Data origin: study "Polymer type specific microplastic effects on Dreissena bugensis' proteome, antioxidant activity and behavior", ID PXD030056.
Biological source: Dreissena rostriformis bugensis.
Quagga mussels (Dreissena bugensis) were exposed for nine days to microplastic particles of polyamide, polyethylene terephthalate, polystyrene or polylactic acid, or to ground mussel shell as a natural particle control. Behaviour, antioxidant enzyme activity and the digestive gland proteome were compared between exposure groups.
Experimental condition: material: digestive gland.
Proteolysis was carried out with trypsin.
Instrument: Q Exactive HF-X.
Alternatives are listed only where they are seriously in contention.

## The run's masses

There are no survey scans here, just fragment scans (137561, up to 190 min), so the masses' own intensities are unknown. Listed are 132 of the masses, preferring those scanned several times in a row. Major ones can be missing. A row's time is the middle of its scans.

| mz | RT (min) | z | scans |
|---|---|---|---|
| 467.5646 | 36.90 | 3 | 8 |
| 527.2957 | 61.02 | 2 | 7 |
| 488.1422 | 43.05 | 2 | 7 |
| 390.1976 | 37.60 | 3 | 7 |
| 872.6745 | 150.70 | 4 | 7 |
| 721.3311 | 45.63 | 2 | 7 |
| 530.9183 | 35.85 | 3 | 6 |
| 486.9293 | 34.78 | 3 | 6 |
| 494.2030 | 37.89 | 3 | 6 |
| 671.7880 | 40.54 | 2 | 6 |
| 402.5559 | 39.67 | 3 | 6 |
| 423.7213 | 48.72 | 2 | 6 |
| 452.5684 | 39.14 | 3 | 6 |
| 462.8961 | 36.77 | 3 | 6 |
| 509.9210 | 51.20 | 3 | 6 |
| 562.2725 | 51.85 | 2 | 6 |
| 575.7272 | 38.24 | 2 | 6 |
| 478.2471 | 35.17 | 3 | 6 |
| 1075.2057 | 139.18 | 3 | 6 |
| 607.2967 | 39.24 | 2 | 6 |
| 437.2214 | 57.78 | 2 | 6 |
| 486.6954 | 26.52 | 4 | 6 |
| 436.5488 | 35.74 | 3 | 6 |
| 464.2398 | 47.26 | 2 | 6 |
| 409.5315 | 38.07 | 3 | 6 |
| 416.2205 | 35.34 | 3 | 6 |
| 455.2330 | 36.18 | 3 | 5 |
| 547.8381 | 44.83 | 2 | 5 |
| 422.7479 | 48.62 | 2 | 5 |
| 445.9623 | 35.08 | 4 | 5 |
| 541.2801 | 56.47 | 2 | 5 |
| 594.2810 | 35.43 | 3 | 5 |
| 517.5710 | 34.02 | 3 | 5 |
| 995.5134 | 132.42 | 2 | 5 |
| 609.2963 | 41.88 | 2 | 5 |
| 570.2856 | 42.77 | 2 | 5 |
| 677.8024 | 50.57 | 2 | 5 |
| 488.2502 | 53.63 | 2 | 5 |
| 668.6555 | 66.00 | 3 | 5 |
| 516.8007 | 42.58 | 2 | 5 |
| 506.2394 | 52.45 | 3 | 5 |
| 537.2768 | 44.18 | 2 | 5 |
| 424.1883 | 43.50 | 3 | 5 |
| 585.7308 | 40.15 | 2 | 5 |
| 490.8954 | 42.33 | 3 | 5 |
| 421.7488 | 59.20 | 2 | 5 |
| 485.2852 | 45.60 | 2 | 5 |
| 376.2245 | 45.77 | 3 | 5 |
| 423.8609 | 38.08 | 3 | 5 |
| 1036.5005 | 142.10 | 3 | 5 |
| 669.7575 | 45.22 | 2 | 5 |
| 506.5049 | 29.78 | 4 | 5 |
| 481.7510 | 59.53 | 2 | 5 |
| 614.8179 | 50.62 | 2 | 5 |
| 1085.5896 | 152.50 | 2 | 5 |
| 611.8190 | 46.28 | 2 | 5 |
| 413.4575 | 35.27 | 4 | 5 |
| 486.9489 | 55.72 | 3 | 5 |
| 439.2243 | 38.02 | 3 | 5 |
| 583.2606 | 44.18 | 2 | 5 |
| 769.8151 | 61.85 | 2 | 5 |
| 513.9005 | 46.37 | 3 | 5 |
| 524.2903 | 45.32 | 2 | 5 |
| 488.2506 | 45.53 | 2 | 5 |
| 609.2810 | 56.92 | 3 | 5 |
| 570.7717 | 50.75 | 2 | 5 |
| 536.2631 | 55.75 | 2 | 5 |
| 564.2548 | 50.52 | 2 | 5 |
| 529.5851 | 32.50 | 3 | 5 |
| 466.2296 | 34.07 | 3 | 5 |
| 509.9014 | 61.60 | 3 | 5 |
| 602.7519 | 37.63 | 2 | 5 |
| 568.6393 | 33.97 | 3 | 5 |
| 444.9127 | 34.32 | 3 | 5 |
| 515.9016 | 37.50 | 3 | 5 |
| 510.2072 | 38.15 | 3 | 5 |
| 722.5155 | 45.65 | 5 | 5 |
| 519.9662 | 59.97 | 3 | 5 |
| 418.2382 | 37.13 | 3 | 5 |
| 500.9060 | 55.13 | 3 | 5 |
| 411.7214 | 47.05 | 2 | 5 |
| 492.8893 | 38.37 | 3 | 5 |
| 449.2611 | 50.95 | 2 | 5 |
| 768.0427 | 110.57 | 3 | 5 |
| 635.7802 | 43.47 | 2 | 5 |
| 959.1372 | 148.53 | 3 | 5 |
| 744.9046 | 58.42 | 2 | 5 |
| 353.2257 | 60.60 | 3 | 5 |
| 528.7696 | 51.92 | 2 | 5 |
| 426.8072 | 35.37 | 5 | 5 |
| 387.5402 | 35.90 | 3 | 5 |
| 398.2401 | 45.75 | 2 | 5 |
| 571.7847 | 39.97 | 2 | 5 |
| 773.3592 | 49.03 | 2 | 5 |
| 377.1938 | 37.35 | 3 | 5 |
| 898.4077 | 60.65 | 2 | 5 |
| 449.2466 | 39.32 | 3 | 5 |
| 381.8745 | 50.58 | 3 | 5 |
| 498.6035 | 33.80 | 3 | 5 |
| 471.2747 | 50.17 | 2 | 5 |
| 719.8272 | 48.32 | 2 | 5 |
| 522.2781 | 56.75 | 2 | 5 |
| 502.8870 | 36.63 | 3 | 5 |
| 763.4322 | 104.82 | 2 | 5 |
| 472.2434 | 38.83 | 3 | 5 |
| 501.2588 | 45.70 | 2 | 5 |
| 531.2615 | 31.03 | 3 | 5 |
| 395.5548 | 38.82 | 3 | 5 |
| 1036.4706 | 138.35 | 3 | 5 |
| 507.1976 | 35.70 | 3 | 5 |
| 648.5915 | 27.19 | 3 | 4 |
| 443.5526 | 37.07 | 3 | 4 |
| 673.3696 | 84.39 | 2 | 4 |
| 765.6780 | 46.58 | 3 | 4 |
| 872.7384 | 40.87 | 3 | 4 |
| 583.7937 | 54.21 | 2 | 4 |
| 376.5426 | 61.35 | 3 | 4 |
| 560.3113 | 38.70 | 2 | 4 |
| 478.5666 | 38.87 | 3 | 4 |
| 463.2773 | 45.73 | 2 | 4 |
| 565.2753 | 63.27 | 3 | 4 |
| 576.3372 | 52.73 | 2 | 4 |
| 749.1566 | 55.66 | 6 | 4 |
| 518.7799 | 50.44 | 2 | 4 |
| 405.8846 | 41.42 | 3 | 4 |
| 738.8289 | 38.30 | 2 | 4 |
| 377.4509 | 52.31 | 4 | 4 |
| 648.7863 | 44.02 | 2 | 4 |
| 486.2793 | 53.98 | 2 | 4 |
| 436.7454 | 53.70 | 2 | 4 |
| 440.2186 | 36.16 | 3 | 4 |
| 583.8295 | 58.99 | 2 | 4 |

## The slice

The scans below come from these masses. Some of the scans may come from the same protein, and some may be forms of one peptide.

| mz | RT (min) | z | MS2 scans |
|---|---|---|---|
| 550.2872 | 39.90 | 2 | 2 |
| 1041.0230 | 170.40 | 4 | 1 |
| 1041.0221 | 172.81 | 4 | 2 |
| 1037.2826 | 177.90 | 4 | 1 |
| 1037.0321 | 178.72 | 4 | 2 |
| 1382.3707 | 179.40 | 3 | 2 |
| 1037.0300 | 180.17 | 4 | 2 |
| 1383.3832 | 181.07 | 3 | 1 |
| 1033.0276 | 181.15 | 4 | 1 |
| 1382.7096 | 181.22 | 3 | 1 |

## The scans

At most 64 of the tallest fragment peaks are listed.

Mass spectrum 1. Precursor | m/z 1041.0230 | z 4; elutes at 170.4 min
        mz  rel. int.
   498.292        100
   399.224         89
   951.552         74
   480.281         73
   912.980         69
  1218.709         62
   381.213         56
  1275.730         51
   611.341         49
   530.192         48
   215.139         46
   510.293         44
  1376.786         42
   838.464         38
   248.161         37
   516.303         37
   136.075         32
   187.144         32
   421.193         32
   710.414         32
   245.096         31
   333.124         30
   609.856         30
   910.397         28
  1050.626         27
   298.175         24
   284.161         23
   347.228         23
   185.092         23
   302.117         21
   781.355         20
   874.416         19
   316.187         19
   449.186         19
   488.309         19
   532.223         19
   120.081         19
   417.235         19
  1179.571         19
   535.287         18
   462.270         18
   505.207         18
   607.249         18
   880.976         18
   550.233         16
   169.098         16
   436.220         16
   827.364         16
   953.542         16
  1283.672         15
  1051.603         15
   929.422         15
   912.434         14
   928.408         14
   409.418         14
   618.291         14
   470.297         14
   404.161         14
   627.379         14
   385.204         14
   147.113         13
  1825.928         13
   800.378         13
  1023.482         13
Proposed peptides: {"TLTTVPDM[+15.9949]GEPSLTLYTAMGQIPM[+15.9949]GFTGPAVLQVTYVTK": "uncertain, 60%", "TLTTVPDMGEPSLTLYTAM[+15.9949]GQIPM[+15.9949]GFTGPAVLQVTYVTK": "outside chance, 30%"}
Source protein: Uncharacterized protein (DPMN_097920, A0A9D4LBC7, Dreissena polymorpha)
Marked peaks (first sequence): y1 (147.113), y2 (248.161), y3 (347.228), y4 (510.293), y5 (611.341), y6 (710.414), y7 (838.464), y8 (951.552), y9 (1050.626), y11 (1218.709), y11++ (609.856), y12 (1275.730), y13 (1376.786), y17++ (912.980), b2 (215.139), b3 (316.187), b4 (417.235), b5 (516.303), b3-H2O (298.175), b4-H2O (399.224), b5-H2O (498.292), a2 (187.144), a5 (488.309), PA internal (169.098), PS internal (185.092), PM[+15.9949] internal (245.096), PM[+15.9949]G internal (302.117), PM[+15.9949]GF internal (449.186), PM[+15.9949]GFT internal (550.233), immonium F (120.081), immonium Y (136.075)

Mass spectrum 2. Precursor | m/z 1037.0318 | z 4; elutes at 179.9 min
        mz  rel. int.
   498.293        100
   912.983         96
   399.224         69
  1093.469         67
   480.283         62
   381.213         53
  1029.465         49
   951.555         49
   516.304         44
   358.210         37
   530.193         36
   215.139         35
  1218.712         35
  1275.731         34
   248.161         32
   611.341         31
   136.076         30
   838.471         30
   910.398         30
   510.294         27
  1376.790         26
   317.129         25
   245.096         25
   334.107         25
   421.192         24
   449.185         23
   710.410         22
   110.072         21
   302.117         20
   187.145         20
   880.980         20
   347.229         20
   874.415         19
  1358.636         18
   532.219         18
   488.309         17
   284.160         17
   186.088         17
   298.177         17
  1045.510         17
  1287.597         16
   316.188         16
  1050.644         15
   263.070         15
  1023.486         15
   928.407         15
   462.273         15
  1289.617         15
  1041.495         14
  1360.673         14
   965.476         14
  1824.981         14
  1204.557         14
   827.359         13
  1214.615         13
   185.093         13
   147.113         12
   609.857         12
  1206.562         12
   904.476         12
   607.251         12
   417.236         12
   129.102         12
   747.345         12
Proposed peptides: {"TLTTVPDMGEPSLTLYTAMGQIPM[+15.9949]GFTGPAVLQVTYVTK": "probable, 85%"}
Source protein: Uncharacterized protein (DPMN_097920, A0A9D4LBC7, Dreissena polymorpha)
Marked peaks: y1 (147.113), y2 (248.161), y3 (347.229), y4 (510.294), y5 (611.341), y6 (710.410), y7 (838.471), y8 (951.555), y11 (1218.712), y11++ (609.857), y12 (1275.731), y13 (1376.790), y17++ (912.983), b2 (215.139), b3 (316.188), b4 (417.236), b5 (516.304), y1-H2O (129.102), y17-CH4SO++ (880.980), y17-NH3++ (904.476), b3-H2O (298.177), b4-H2O (399.224), b5-H2O (498.293), a2 (187.145), a5 (488.309), PS internal (185.093), GQ internal (186.088), PM[+15.9949] internal (245.096), PM[+15.9949]G internal (302.117), MGQ internal (317.129), PM[+15.9949]GF internal (449.185), PDMGE internal (530.193), immonium Y (136.076)

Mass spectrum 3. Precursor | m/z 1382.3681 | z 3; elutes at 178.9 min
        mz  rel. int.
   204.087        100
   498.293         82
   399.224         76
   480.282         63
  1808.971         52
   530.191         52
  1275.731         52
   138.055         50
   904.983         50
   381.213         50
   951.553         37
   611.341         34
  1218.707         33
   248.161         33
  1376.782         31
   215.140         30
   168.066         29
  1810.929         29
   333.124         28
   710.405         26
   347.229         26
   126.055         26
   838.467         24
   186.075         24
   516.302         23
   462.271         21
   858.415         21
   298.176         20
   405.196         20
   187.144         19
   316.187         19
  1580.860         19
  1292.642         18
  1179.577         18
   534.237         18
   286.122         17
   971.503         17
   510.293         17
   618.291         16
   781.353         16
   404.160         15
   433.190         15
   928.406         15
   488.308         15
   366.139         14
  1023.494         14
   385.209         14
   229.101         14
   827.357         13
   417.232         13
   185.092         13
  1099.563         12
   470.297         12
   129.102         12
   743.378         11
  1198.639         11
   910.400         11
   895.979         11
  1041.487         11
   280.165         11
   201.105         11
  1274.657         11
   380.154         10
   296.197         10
The same neutral mass as scan 2, in a different charge state. A modification may sit on another residue here, which would move the fragments between the two sites. The peaks in common include that scan's y4, y5, y6, y7, y8, y11, y12 and y13.
Proposed peptides: {"TLTTVPDM[+15.9949]GEPSLTLYTAMGQIPMGFTGPAVLQVTYVTK": "uncertain, 55%", "TLTTVPDMGEPSLTLYTAM[+15.9949]GQIPMGFTGPAVLQVTYVTK": "outside chance, 30%"}
Source protein: Uncharacterized protein (DPMN_097920, A0A9D4LBC7, Dreissena polymorpha)
Marked peaks (first sequence): y2 (248.161), y3 (347.229), y4 (510.293), y5 (611.341), y6 (710.405), y7 (838.467), y8 (951.553), y11 (1218.707), y12 (1275.731), y13 (1376.782), y15 (1580.860), y17 (1808.971), y17++ (904.983), b2 (215.140), b3 (316.187), b4 (417.232), b5 (516.302), y1-H2O (129.102), y17-H2O++ (895.979), b3-H2O (298.176), b4-H2O (399.224), b5-H2O (498.293), a2 (187.144), a5 (488.308), PS internal (185.092), PM-CO internal (201.105), PM internal (229.101), PMG internal (286.122), PMGF internal (433.190), PMGFT internal (534.237)

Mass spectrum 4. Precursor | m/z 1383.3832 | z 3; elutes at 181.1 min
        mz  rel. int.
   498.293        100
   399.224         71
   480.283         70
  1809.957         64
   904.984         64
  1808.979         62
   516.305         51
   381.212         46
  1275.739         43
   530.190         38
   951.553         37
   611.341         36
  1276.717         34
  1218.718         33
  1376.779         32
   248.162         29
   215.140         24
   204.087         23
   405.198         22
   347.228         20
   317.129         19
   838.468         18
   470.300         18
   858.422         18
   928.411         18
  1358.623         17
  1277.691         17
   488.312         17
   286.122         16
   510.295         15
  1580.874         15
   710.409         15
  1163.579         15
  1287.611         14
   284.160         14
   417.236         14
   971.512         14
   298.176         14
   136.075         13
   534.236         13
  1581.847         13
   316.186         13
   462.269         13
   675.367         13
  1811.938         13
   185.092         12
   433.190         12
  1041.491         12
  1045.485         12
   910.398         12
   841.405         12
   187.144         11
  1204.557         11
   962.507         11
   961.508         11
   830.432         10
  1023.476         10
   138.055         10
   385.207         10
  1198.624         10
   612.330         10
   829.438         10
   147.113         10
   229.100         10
Proposed peptides: {"TLTTVPDMGEPSLTLYTAM[+15.9949]GQIPMGFTGPAVLQVTYVTK picked at isotope +3": "favoured, 70%", "TLTTVPDMGEP[+15.9949]SLTLYTAMGQIPMGFTGPAVLQVTYVTK picked at isotope +3": "outside chance, 15%"}
Source protein: Uncharacterized protein (DPMN_097920, A0A9D4LBC7, Dreissena polymorpha)
Marked peaks (first sequence): y1 (147.113), y2 (248.162), y3 (347.228), y4 (510.295), y5 (611.341), y6 (710.409), y7 (838.468), y8 (951.553), y11 (1218.718), y12 (1275.739), y13 (1376.779), y15 (1580.874), y17 (1808.979), y17++ (904.984), b2 (215.140), b3 (316.186), b4 (417.236), b5 (516.305), b10 (1045.485), b3-H2O (298.176), b4-H2O (399.224), b5-H2O (498.293), b8-H2O (841.405), a2 (187.144), a5 (488.312), PS internal (185.092), PM internal (229.100), PMG internal (286.122), PMGF internal (433.190), PDMGE internal (530.190), PMGFT internal (534.236), immonium Y (136.075)

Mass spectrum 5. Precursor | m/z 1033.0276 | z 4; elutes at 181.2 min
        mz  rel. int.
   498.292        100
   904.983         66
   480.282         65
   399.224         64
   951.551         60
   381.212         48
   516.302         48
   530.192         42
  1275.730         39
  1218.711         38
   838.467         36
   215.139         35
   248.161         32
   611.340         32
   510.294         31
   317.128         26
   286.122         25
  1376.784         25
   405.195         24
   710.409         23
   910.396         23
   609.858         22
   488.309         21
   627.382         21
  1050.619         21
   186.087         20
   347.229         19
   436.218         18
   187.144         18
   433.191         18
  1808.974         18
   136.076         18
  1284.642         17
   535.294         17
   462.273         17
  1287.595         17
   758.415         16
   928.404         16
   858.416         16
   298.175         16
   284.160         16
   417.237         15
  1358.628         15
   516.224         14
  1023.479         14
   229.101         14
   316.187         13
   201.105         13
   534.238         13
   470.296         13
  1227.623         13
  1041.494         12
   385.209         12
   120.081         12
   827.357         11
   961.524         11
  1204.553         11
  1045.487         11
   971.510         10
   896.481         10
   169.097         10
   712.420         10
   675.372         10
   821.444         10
Against scan 2, the neutral mass is about 16.02 Da lighter. Shared peaks include that scan's y5, y6, y7, y8, y11, y11++, y12 and y13. Shifted by that mass, divided by the ion's charge: scan 2's y17++ to 904.983.
Proposed peptides: {"TLTTVPDMGEPSLTLYTAMGQIPMGFTGPAVLQVTYVTK": "probable, 90%"}
Source protein: Uncharacterized protein (DPMN_097920, A0A9D4LBC7, Dreissena polymorpha)
Marked peaks: y2 (248.161), y3 (347.229), y4 (510.294), y5 (611.340), y6 (710.409), y7 (838.467), y8 (951.551), y9 (1050.619), y11 (1218.711), y11++ (609.858), y12 (1275.730), y13 (1376.784), y17 (1808.974), y17++ (904.983), y18++ (961.524), b2 (215.139), b3 (316.187), b4 (417.237), b5 (516.302), b10 (1045.487), y7-NH3 (821.444), b3-H2O (298.175), b4-H2O (399.224), b5-H2O (498.292), a2 (187.144), a5 (488.309), PA internal (169.097), GQ internal (186.087), PM-CO internal (201.105), PM internal (229.101), PMG internal (286.122), MGQ internal (317.128), PMGF internal (433.191), PDMGE internal (530.192), PMGFT internal (534.238), PSLTLY internal (675.372), immonium F (120.081), immonium Y (136.076)

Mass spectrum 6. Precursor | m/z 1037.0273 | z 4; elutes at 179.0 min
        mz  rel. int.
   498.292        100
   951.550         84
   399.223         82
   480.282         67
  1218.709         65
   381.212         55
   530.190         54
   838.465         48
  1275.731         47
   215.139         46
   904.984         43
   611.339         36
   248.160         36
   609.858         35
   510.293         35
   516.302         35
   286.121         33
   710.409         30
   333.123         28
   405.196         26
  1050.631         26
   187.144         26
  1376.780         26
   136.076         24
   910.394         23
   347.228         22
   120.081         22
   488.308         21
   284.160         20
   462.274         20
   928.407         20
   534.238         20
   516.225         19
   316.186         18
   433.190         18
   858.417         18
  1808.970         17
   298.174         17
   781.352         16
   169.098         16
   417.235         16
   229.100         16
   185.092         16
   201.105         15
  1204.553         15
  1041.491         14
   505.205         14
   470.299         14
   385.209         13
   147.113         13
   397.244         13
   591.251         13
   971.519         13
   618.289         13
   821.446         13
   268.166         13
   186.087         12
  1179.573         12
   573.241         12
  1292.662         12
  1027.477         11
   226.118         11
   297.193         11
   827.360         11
The same precursor as scan 2. A modification may sit on another residue here, which would move the fragments between the two sites. The peaks in common include that scan's y5, y6, y7, y8, y11, y11++, y12 and y13.
Proposed peptides: {"TLTTVPDMGEPSLTLYTAM[+15.9949]GQIPMGFTGPAVLQVTYVTK": "favoured, 75%", "TLTTVPDM[+15.9949]GEPSLTLYTAMGQIPMGFTGPAVLQVTYVTK": "outside chance, 10%"}
Source protein: Uncharacterized protein (DPMN_097920, A0A9D4LBC7, Dreissena polymorpha)
Marked peaks (first sequence): y1 (147.113), y2 (248.160), y3 (347.228), y4 (510.293), y5 (611.339), y6 (710.409), y7 (838.465), y8 (951.550), y11 (1218.709), y11++ (609.858), y12 (1275.731), y13 (1376.780), y17 (1808.970), y17++ (904.984), b2 (215.139), b3 (316.186), b4 (417.235), b5 (516.302), y7-NH3 (821.446), b3-H2O (298.174), b4-H2O (399.223), b5-H2O (498.292), b10-H2O (1027.477), a2 (187.144), a5 (488.308), PA internal (169.098), PS internal (185.092), GQ internal (186.087), PM-CO internal (201.105), GPA internal (226.118), PM internal (229.100), PAV internal (268.166), PMG internal (286.121), M[+15.9949]GQ internal (333.123), PMGF internal (433.190), PDMGE internal (530.190), PMGFT internal (534.238), immonium F (120.081), immonium Y (136.076)

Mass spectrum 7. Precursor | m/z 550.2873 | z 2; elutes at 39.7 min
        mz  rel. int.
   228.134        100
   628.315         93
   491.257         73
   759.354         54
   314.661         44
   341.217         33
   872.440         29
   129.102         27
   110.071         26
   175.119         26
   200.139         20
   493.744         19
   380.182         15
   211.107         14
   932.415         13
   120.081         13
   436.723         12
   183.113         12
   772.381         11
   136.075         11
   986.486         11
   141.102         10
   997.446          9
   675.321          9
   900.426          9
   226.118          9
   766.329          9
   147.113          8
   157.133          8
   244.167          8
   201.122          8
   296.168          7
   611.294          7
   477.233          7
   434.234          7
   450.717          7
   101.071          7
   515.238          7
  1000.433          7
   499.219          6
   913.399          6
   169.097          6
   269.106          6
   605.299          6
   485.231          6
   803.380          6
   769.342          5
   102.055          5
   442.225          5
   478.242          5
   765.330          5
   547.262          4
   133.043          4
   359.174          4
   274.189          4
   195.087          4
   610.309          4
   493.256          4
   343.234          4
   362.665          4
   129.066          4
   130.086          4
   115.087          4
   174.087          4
Proposed peptides: {"INLMHGSATR": "secure, 99%"}
Source protein: Uncharacterized protein (DPMN_097920, A0A9D4LBC7, Dreissena polymorpha)
Marked peaks: y1 (175.119), y4 (434.234), y5 (491.257), y6 (628.315), y6++ (314.661), y7 (759.354), y7++ (380.182), y8 (872.440), y8++ (436.723), y9 (986.486), y9++ (493.744), b2 (228.134), b3 (341.217), y6-H2O (610.309), y6-NH3 (611.294), y9-NH3++ (485.231), b2-NH3 (211.107), a2 (200.139), HG internal (195.087), MH internal (269.106), NLM internal (359.174), immonium H (110.071)

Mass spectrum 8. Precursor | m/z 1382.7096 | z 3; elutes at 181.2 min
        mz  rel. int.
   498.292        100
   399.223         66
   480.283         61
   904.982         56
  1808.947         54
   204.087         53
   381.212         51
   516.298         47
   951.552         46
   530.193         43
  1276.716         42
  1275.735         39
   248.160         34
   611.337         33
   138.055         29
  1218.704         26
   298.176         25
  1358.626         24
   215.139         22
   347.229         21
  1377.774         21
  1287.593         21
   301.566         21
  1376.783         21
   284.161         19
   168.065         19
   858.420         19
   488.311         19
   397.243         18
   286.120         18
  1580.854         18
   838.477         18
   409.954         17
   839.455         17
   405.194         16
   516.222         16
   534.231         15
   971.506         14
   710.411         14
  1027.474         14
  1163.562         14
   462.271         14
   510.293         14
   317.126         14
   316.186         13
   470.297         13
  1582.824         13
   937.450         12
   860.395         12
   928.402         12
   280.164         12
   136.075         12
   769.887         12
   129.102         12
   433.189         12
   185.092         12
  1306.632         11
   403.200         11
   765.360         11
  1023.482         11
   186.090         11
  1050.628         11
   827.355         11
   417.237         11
Proposed peptides: {"TLTTVPDMGEPSLTLYTAM[+15.9949]GQIPMGFTGPAVLQVTYVTK picked at isotope +1": "favoured, 70%", "TLTTVPDMGEP[+15.9949]SLTLYTAMGQIPMGFTGPAVLQVTYVTK picked at isotope +1": "outside chance, 15%", "TLTTVPDM[+15.9949]GEPSLTLYTAMGQIPMGFTGPAVLQVTYVTK picked at isotope +1": "outside chance, 5%"}
Source protein: Uncharacterized protein (DPMN_097920, A0A9D4LBC7, Dreissena polymorpha)
Marked peaks (first sequence): y2 (248.160), y3 (347.229), y4 (510.293), y5 (611.337), y6 (710.411), y7 (838.477), y8 (951.552), y9 (1050.628), y11 (1218.704), y12 (1275.735), y13 (1376.783), y15 (1580.854), y17 (1808.947), y17++ (904.982), b2 (215.139), b3 (316.186), b4 (417.237), b5 (516.298), y1-H2O (129.102), b3-H2O (298.176), b4-H2O (399.223), b5-H2O (498.292), b10-H2O (1027.474), a5 (488.311), PS internal (185.092), PMG internal (286.120), FTGP internal (403.200), PMGF internal (433.189), PDMGE internal (530.193), immonium Y (136.075)

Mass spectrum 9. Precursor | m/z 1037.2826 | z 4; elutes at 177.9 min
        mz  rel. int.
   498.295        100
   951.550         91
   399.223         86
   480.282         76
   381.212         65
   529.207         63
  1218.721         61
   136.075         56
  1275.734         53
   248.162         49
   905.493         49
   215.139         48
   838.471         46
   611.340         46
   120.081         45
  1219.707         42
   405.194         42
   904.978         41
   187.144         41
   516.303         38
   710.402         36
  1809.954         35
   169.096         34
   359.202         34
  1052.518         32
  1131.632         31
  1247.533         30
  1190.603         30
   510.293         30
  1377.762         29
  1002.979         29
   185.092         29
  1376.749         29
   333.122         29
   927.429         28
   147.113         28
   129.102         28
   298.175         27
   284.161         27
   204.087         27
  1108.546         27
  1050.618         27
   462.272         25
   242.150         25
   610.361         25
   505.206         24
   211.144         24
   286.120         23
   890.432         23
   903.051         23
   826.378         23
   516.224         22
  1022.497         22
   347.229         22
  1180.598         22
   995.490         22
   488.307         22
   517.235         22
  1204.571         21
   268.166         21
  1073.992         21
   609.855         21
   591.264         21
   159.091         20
Proposed peptides: {"TLTTVPDM[+15.9949]GEPSLTLYTAMGQIPMGFTGPAVLQVTYVTK picked at isotope +1": "uncertain, 50%", "TLTTVPDMGEPSLTLYTAM[+15.9949]GQIPMGFTGPAVLQVTYVTK picked at isotope +1": "outside chance, 25%", "TLTTVP[+15.9949]DMGEPSLTLYTAMGQIPMGFTGPAVLQVTYVTK picked at isotope +1": "outside chance, 5%"}
Source protein: Uncharacterized protein (DPMN_097920, A0A9D4LBC7, Dreissena polymorpha), if the peptide is right
Marked peaks (first sequence): y1 (147.113), y2 (248.162), y3 (347.229), y4 (510.293), y5 (611.340), y6 (710.402), y7 (838.471), y8 (951.550), y9 (1050.618), y11 (1218.721), y11++ (609.855), y12 (1275.734), y17++ (904.978), b2 (215.139), b5 (516.303), y1-H2O (129.102), b3-H2O (298.175), b4-H2O (399.223), b5-H2O (498.295), a2 (187.144), a5 (488.307), PA internal (169.096), PS internal (185.092), IP internal (211.144), QI internal (242.150), PAV internal (268.166), PMG internal (286.120), PMGFTG internal (591.264), immonium F (120.081), immonium Y (136.075), y11++ M+1 (610.361)

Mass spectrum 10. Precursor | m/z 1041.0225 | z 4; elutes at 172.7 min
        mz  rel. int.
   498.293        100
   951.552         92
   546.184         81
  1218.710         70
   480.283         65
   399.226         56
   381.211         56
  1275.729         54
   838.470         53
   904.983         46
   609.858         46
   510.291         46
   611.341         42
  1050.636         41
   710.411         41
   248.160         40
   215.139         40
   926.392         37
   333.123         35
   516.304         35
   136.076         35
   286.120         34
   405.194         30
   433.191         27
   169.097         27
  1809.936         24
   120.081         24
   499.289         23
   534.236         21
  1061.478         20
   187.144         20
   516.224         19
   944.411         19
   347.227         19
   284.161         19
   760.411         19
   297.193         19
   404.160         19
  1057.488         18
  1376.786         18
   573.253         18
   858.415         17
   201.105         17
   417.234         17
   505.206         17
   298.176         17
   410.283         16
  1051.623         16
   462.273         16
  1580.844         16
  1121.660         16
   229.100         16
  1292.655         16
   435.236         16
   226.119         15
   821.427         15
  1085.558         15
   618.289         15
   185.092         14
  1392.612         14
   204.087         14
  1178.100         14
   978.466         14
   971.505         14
Relative to scan 2, the neutral mass is about 15.96 Da heavier. The peaks in common include that scan's y5, y6, y7, y8, y11, y11++, y12 and y13.
Proposed peptides: {"TLTTVPDM[+15.9949]GEPSLTLYTAM[+15.9949]GQIPMGFTGPAVLQVTYVTK": "probable, 85%"}
Source protein: Uncharacterized protein (DPMN_097920, A0A9D4LBC7, Dreissena polymorpha)
Marked peaks: y2 (248.160), y3 (347.227), y4 (510.291), y5 (611.341), y6 (710.411), y7 (838.470), y8 (951.552), y10 (1121.660), y11 (1218.710), y11++ (609.858), y12 (1275.729), y13 (1376.786), y17++ (904.983), b2 (215.139), b4 (417.234), b5 (516.304), b10 (1061.478), b3-H2O (298.176), b4-H2O (399.226), b5-H2O (498.293), a2 (187.144), PA internal (169.097), PS internal (185.092), PM-CO internal (201.105), GPA internal (226.119), PM internal (229.100), PMG internal (286.120), M[+15.9949]GQ internal (333.123), AM[+15.9949]GQ internal (404.160), PMGF internal (433.191), PMGFT internal (534.236), PDM[+15.9949]GE internal (546.184), immonium F (120.081), immonium Y (136.076)

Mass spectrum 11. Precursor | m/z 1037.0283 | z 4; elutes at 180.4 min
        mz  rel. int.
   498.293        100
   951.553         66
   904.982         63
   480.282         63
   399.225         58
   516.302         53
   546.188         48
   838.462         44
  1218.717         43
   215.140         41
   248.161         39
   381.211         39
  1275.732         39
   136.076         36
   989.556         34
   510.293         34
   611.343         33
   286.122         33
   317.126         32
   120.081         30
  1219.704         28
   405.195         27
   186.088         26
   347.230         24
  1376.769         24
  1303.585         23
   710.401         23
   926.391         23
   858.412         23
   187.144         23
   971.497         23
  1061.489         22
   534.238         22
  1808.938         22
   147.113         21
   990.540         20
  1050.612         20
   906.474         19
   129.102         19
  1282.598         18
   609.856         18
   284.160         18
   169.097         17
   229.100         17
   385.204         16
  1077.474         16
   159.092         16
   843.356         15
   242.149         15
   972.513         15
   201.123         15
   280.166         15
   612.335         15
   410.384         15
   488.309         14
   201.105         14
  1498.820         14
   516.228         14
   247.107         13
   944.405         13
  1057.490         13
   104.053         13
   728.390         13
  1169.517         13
The same precursor as scan 2. A modification may sit on another residue here, which would move the fragments between the two sites. Shared peaks include scan 2's y5, y6, y7, y8, y11, y11++, y12 and y13.
Proposed peptides: {"TLTTVPDM[+15.9949]GEPSLTLYTAMGQIPMGFTGPAVLQVTYVTK": "probable, 85%", "TLTTVPDMGEPSLTLYTAM[+15.9949]GQIPMGFTGPAVLQVTYVTK": "outside chance, 5%"}
Source protein: Uncharacterized protein (DPMN_097920, A0A9D4LBC7, Dreissena polymorpha)
Marked peaks (first sequence): y1 (147.113), y2 (248.161), y3 (347.230), y4 (510.293), y5 (611.343), y6 (710.401), y7 (838.462), y8 (951.553), y9 (1050.612), y11 (1218.717), y11++ (609.856), y12 (1275.732), y13 (1376.769), y17 (1808.938), y17++ (904.982), b2 (215.140), b5 (516.302), b7 (728.390), b10 (1061.489), y1-H2O (129.102), b4-H2O (399.225), b5-H2O (498.293), a2 (187.144), a5 (488.309), PA internal (169.097), GQ internal (186.088), PM-CO internal (201.105), TV internal (201.123), PM internal (229.100), QI internal (242.149), PMG internal (286.122), MGQ internal (317.126), PMGFT internal (534.238), PDM[+15.9949]GE internal (546.188), immonium M (104.053), immonium F (120.081), immonium Y (136.076)

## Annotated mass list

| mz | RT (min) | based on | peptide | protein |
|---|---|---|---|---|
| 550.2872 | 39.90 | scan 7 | INLMHGSATR | Uncharacterized protein (A0A9D4LBC7) |
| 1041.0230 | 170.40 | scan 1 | TLTTVPDM[+15.9949]GEPSLTLYTAMGQIPM[+15.9949]GFTGPAVLQVTYVTK (site uncertain) | Uncharacterized protein (A0A9D4LBC7) |
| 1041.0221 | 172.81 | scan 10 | TLTTVPDM[+15.9949]GEPSLTLYTAM[+15.9949]GQIPMGFTGPAVLQVTYVTK | Uncharacterized protein (A0A9D4LBC7) |
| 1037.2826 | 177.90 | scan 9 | TLTTVPDM[+15.9949]GEPSLTLYTAMGQIPMGFTGPAVLQVTYVTK picked at isotope +1 (only a guess) | Uncharacterized protein (A0A9D4LBC7), if the peptide is right |
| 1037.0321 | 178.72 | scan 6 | TLTTVPDMGEPSLTLYTAM[+15.9949]GQIPMGFTGPAVLQVTYVTK (site uncertain) | Uncharacterized protein (A0A9D4LBC7) |
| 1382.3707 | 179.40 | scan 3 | TLTTVPDM[+15.9949]GEPSLTLYTAMGQIPMGFTGPAVLQVTYVTK (site uncertain) | Uncharacterized protein (A0A9D4LBC7) |
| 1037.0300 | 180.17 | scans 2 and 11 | TLTTVPDMGEPSLTLYTAMGQIPM[+15.9949]GFTGPAVLQVTYVTK | Uncharacterized protein (A0A9D4LBC7) |
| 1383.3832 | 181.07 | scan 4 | TLTTVPDMGEPSLTLYTAM[+15.9949]GQIPMGFTGPAVLQVTYVTK picked at isotope +3 (site uncertain) | Uncharacterized protein (A0A9D4LBC7) |
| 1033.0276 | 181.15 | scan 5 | TLTTVPDMGEPSLTLYTAMGQIPMGFTGPAVLQVTYVTK | Uncharacterized protein (A0A9D4LBC7) |
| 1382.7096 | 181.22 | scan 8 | TLTTVPDMGEPSLTLYTAM[+15.9949]GQIPMGFTGPAVLQVTYVTK picked at isotope +1 (site uncertain) | Uncharacterized protein (A0A9D4LBC7) |

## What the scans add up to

- Scans 1, 2, 3, 4, 5, 6, 7, 8, 10 and 11: 2 peptides of Uncharacterized protein (DPMN_097920, A0A9D4LBC7, Dreissena polymorpha). These scans cover residues 89-137 of its 154 residues. Scan 9 may belong here too.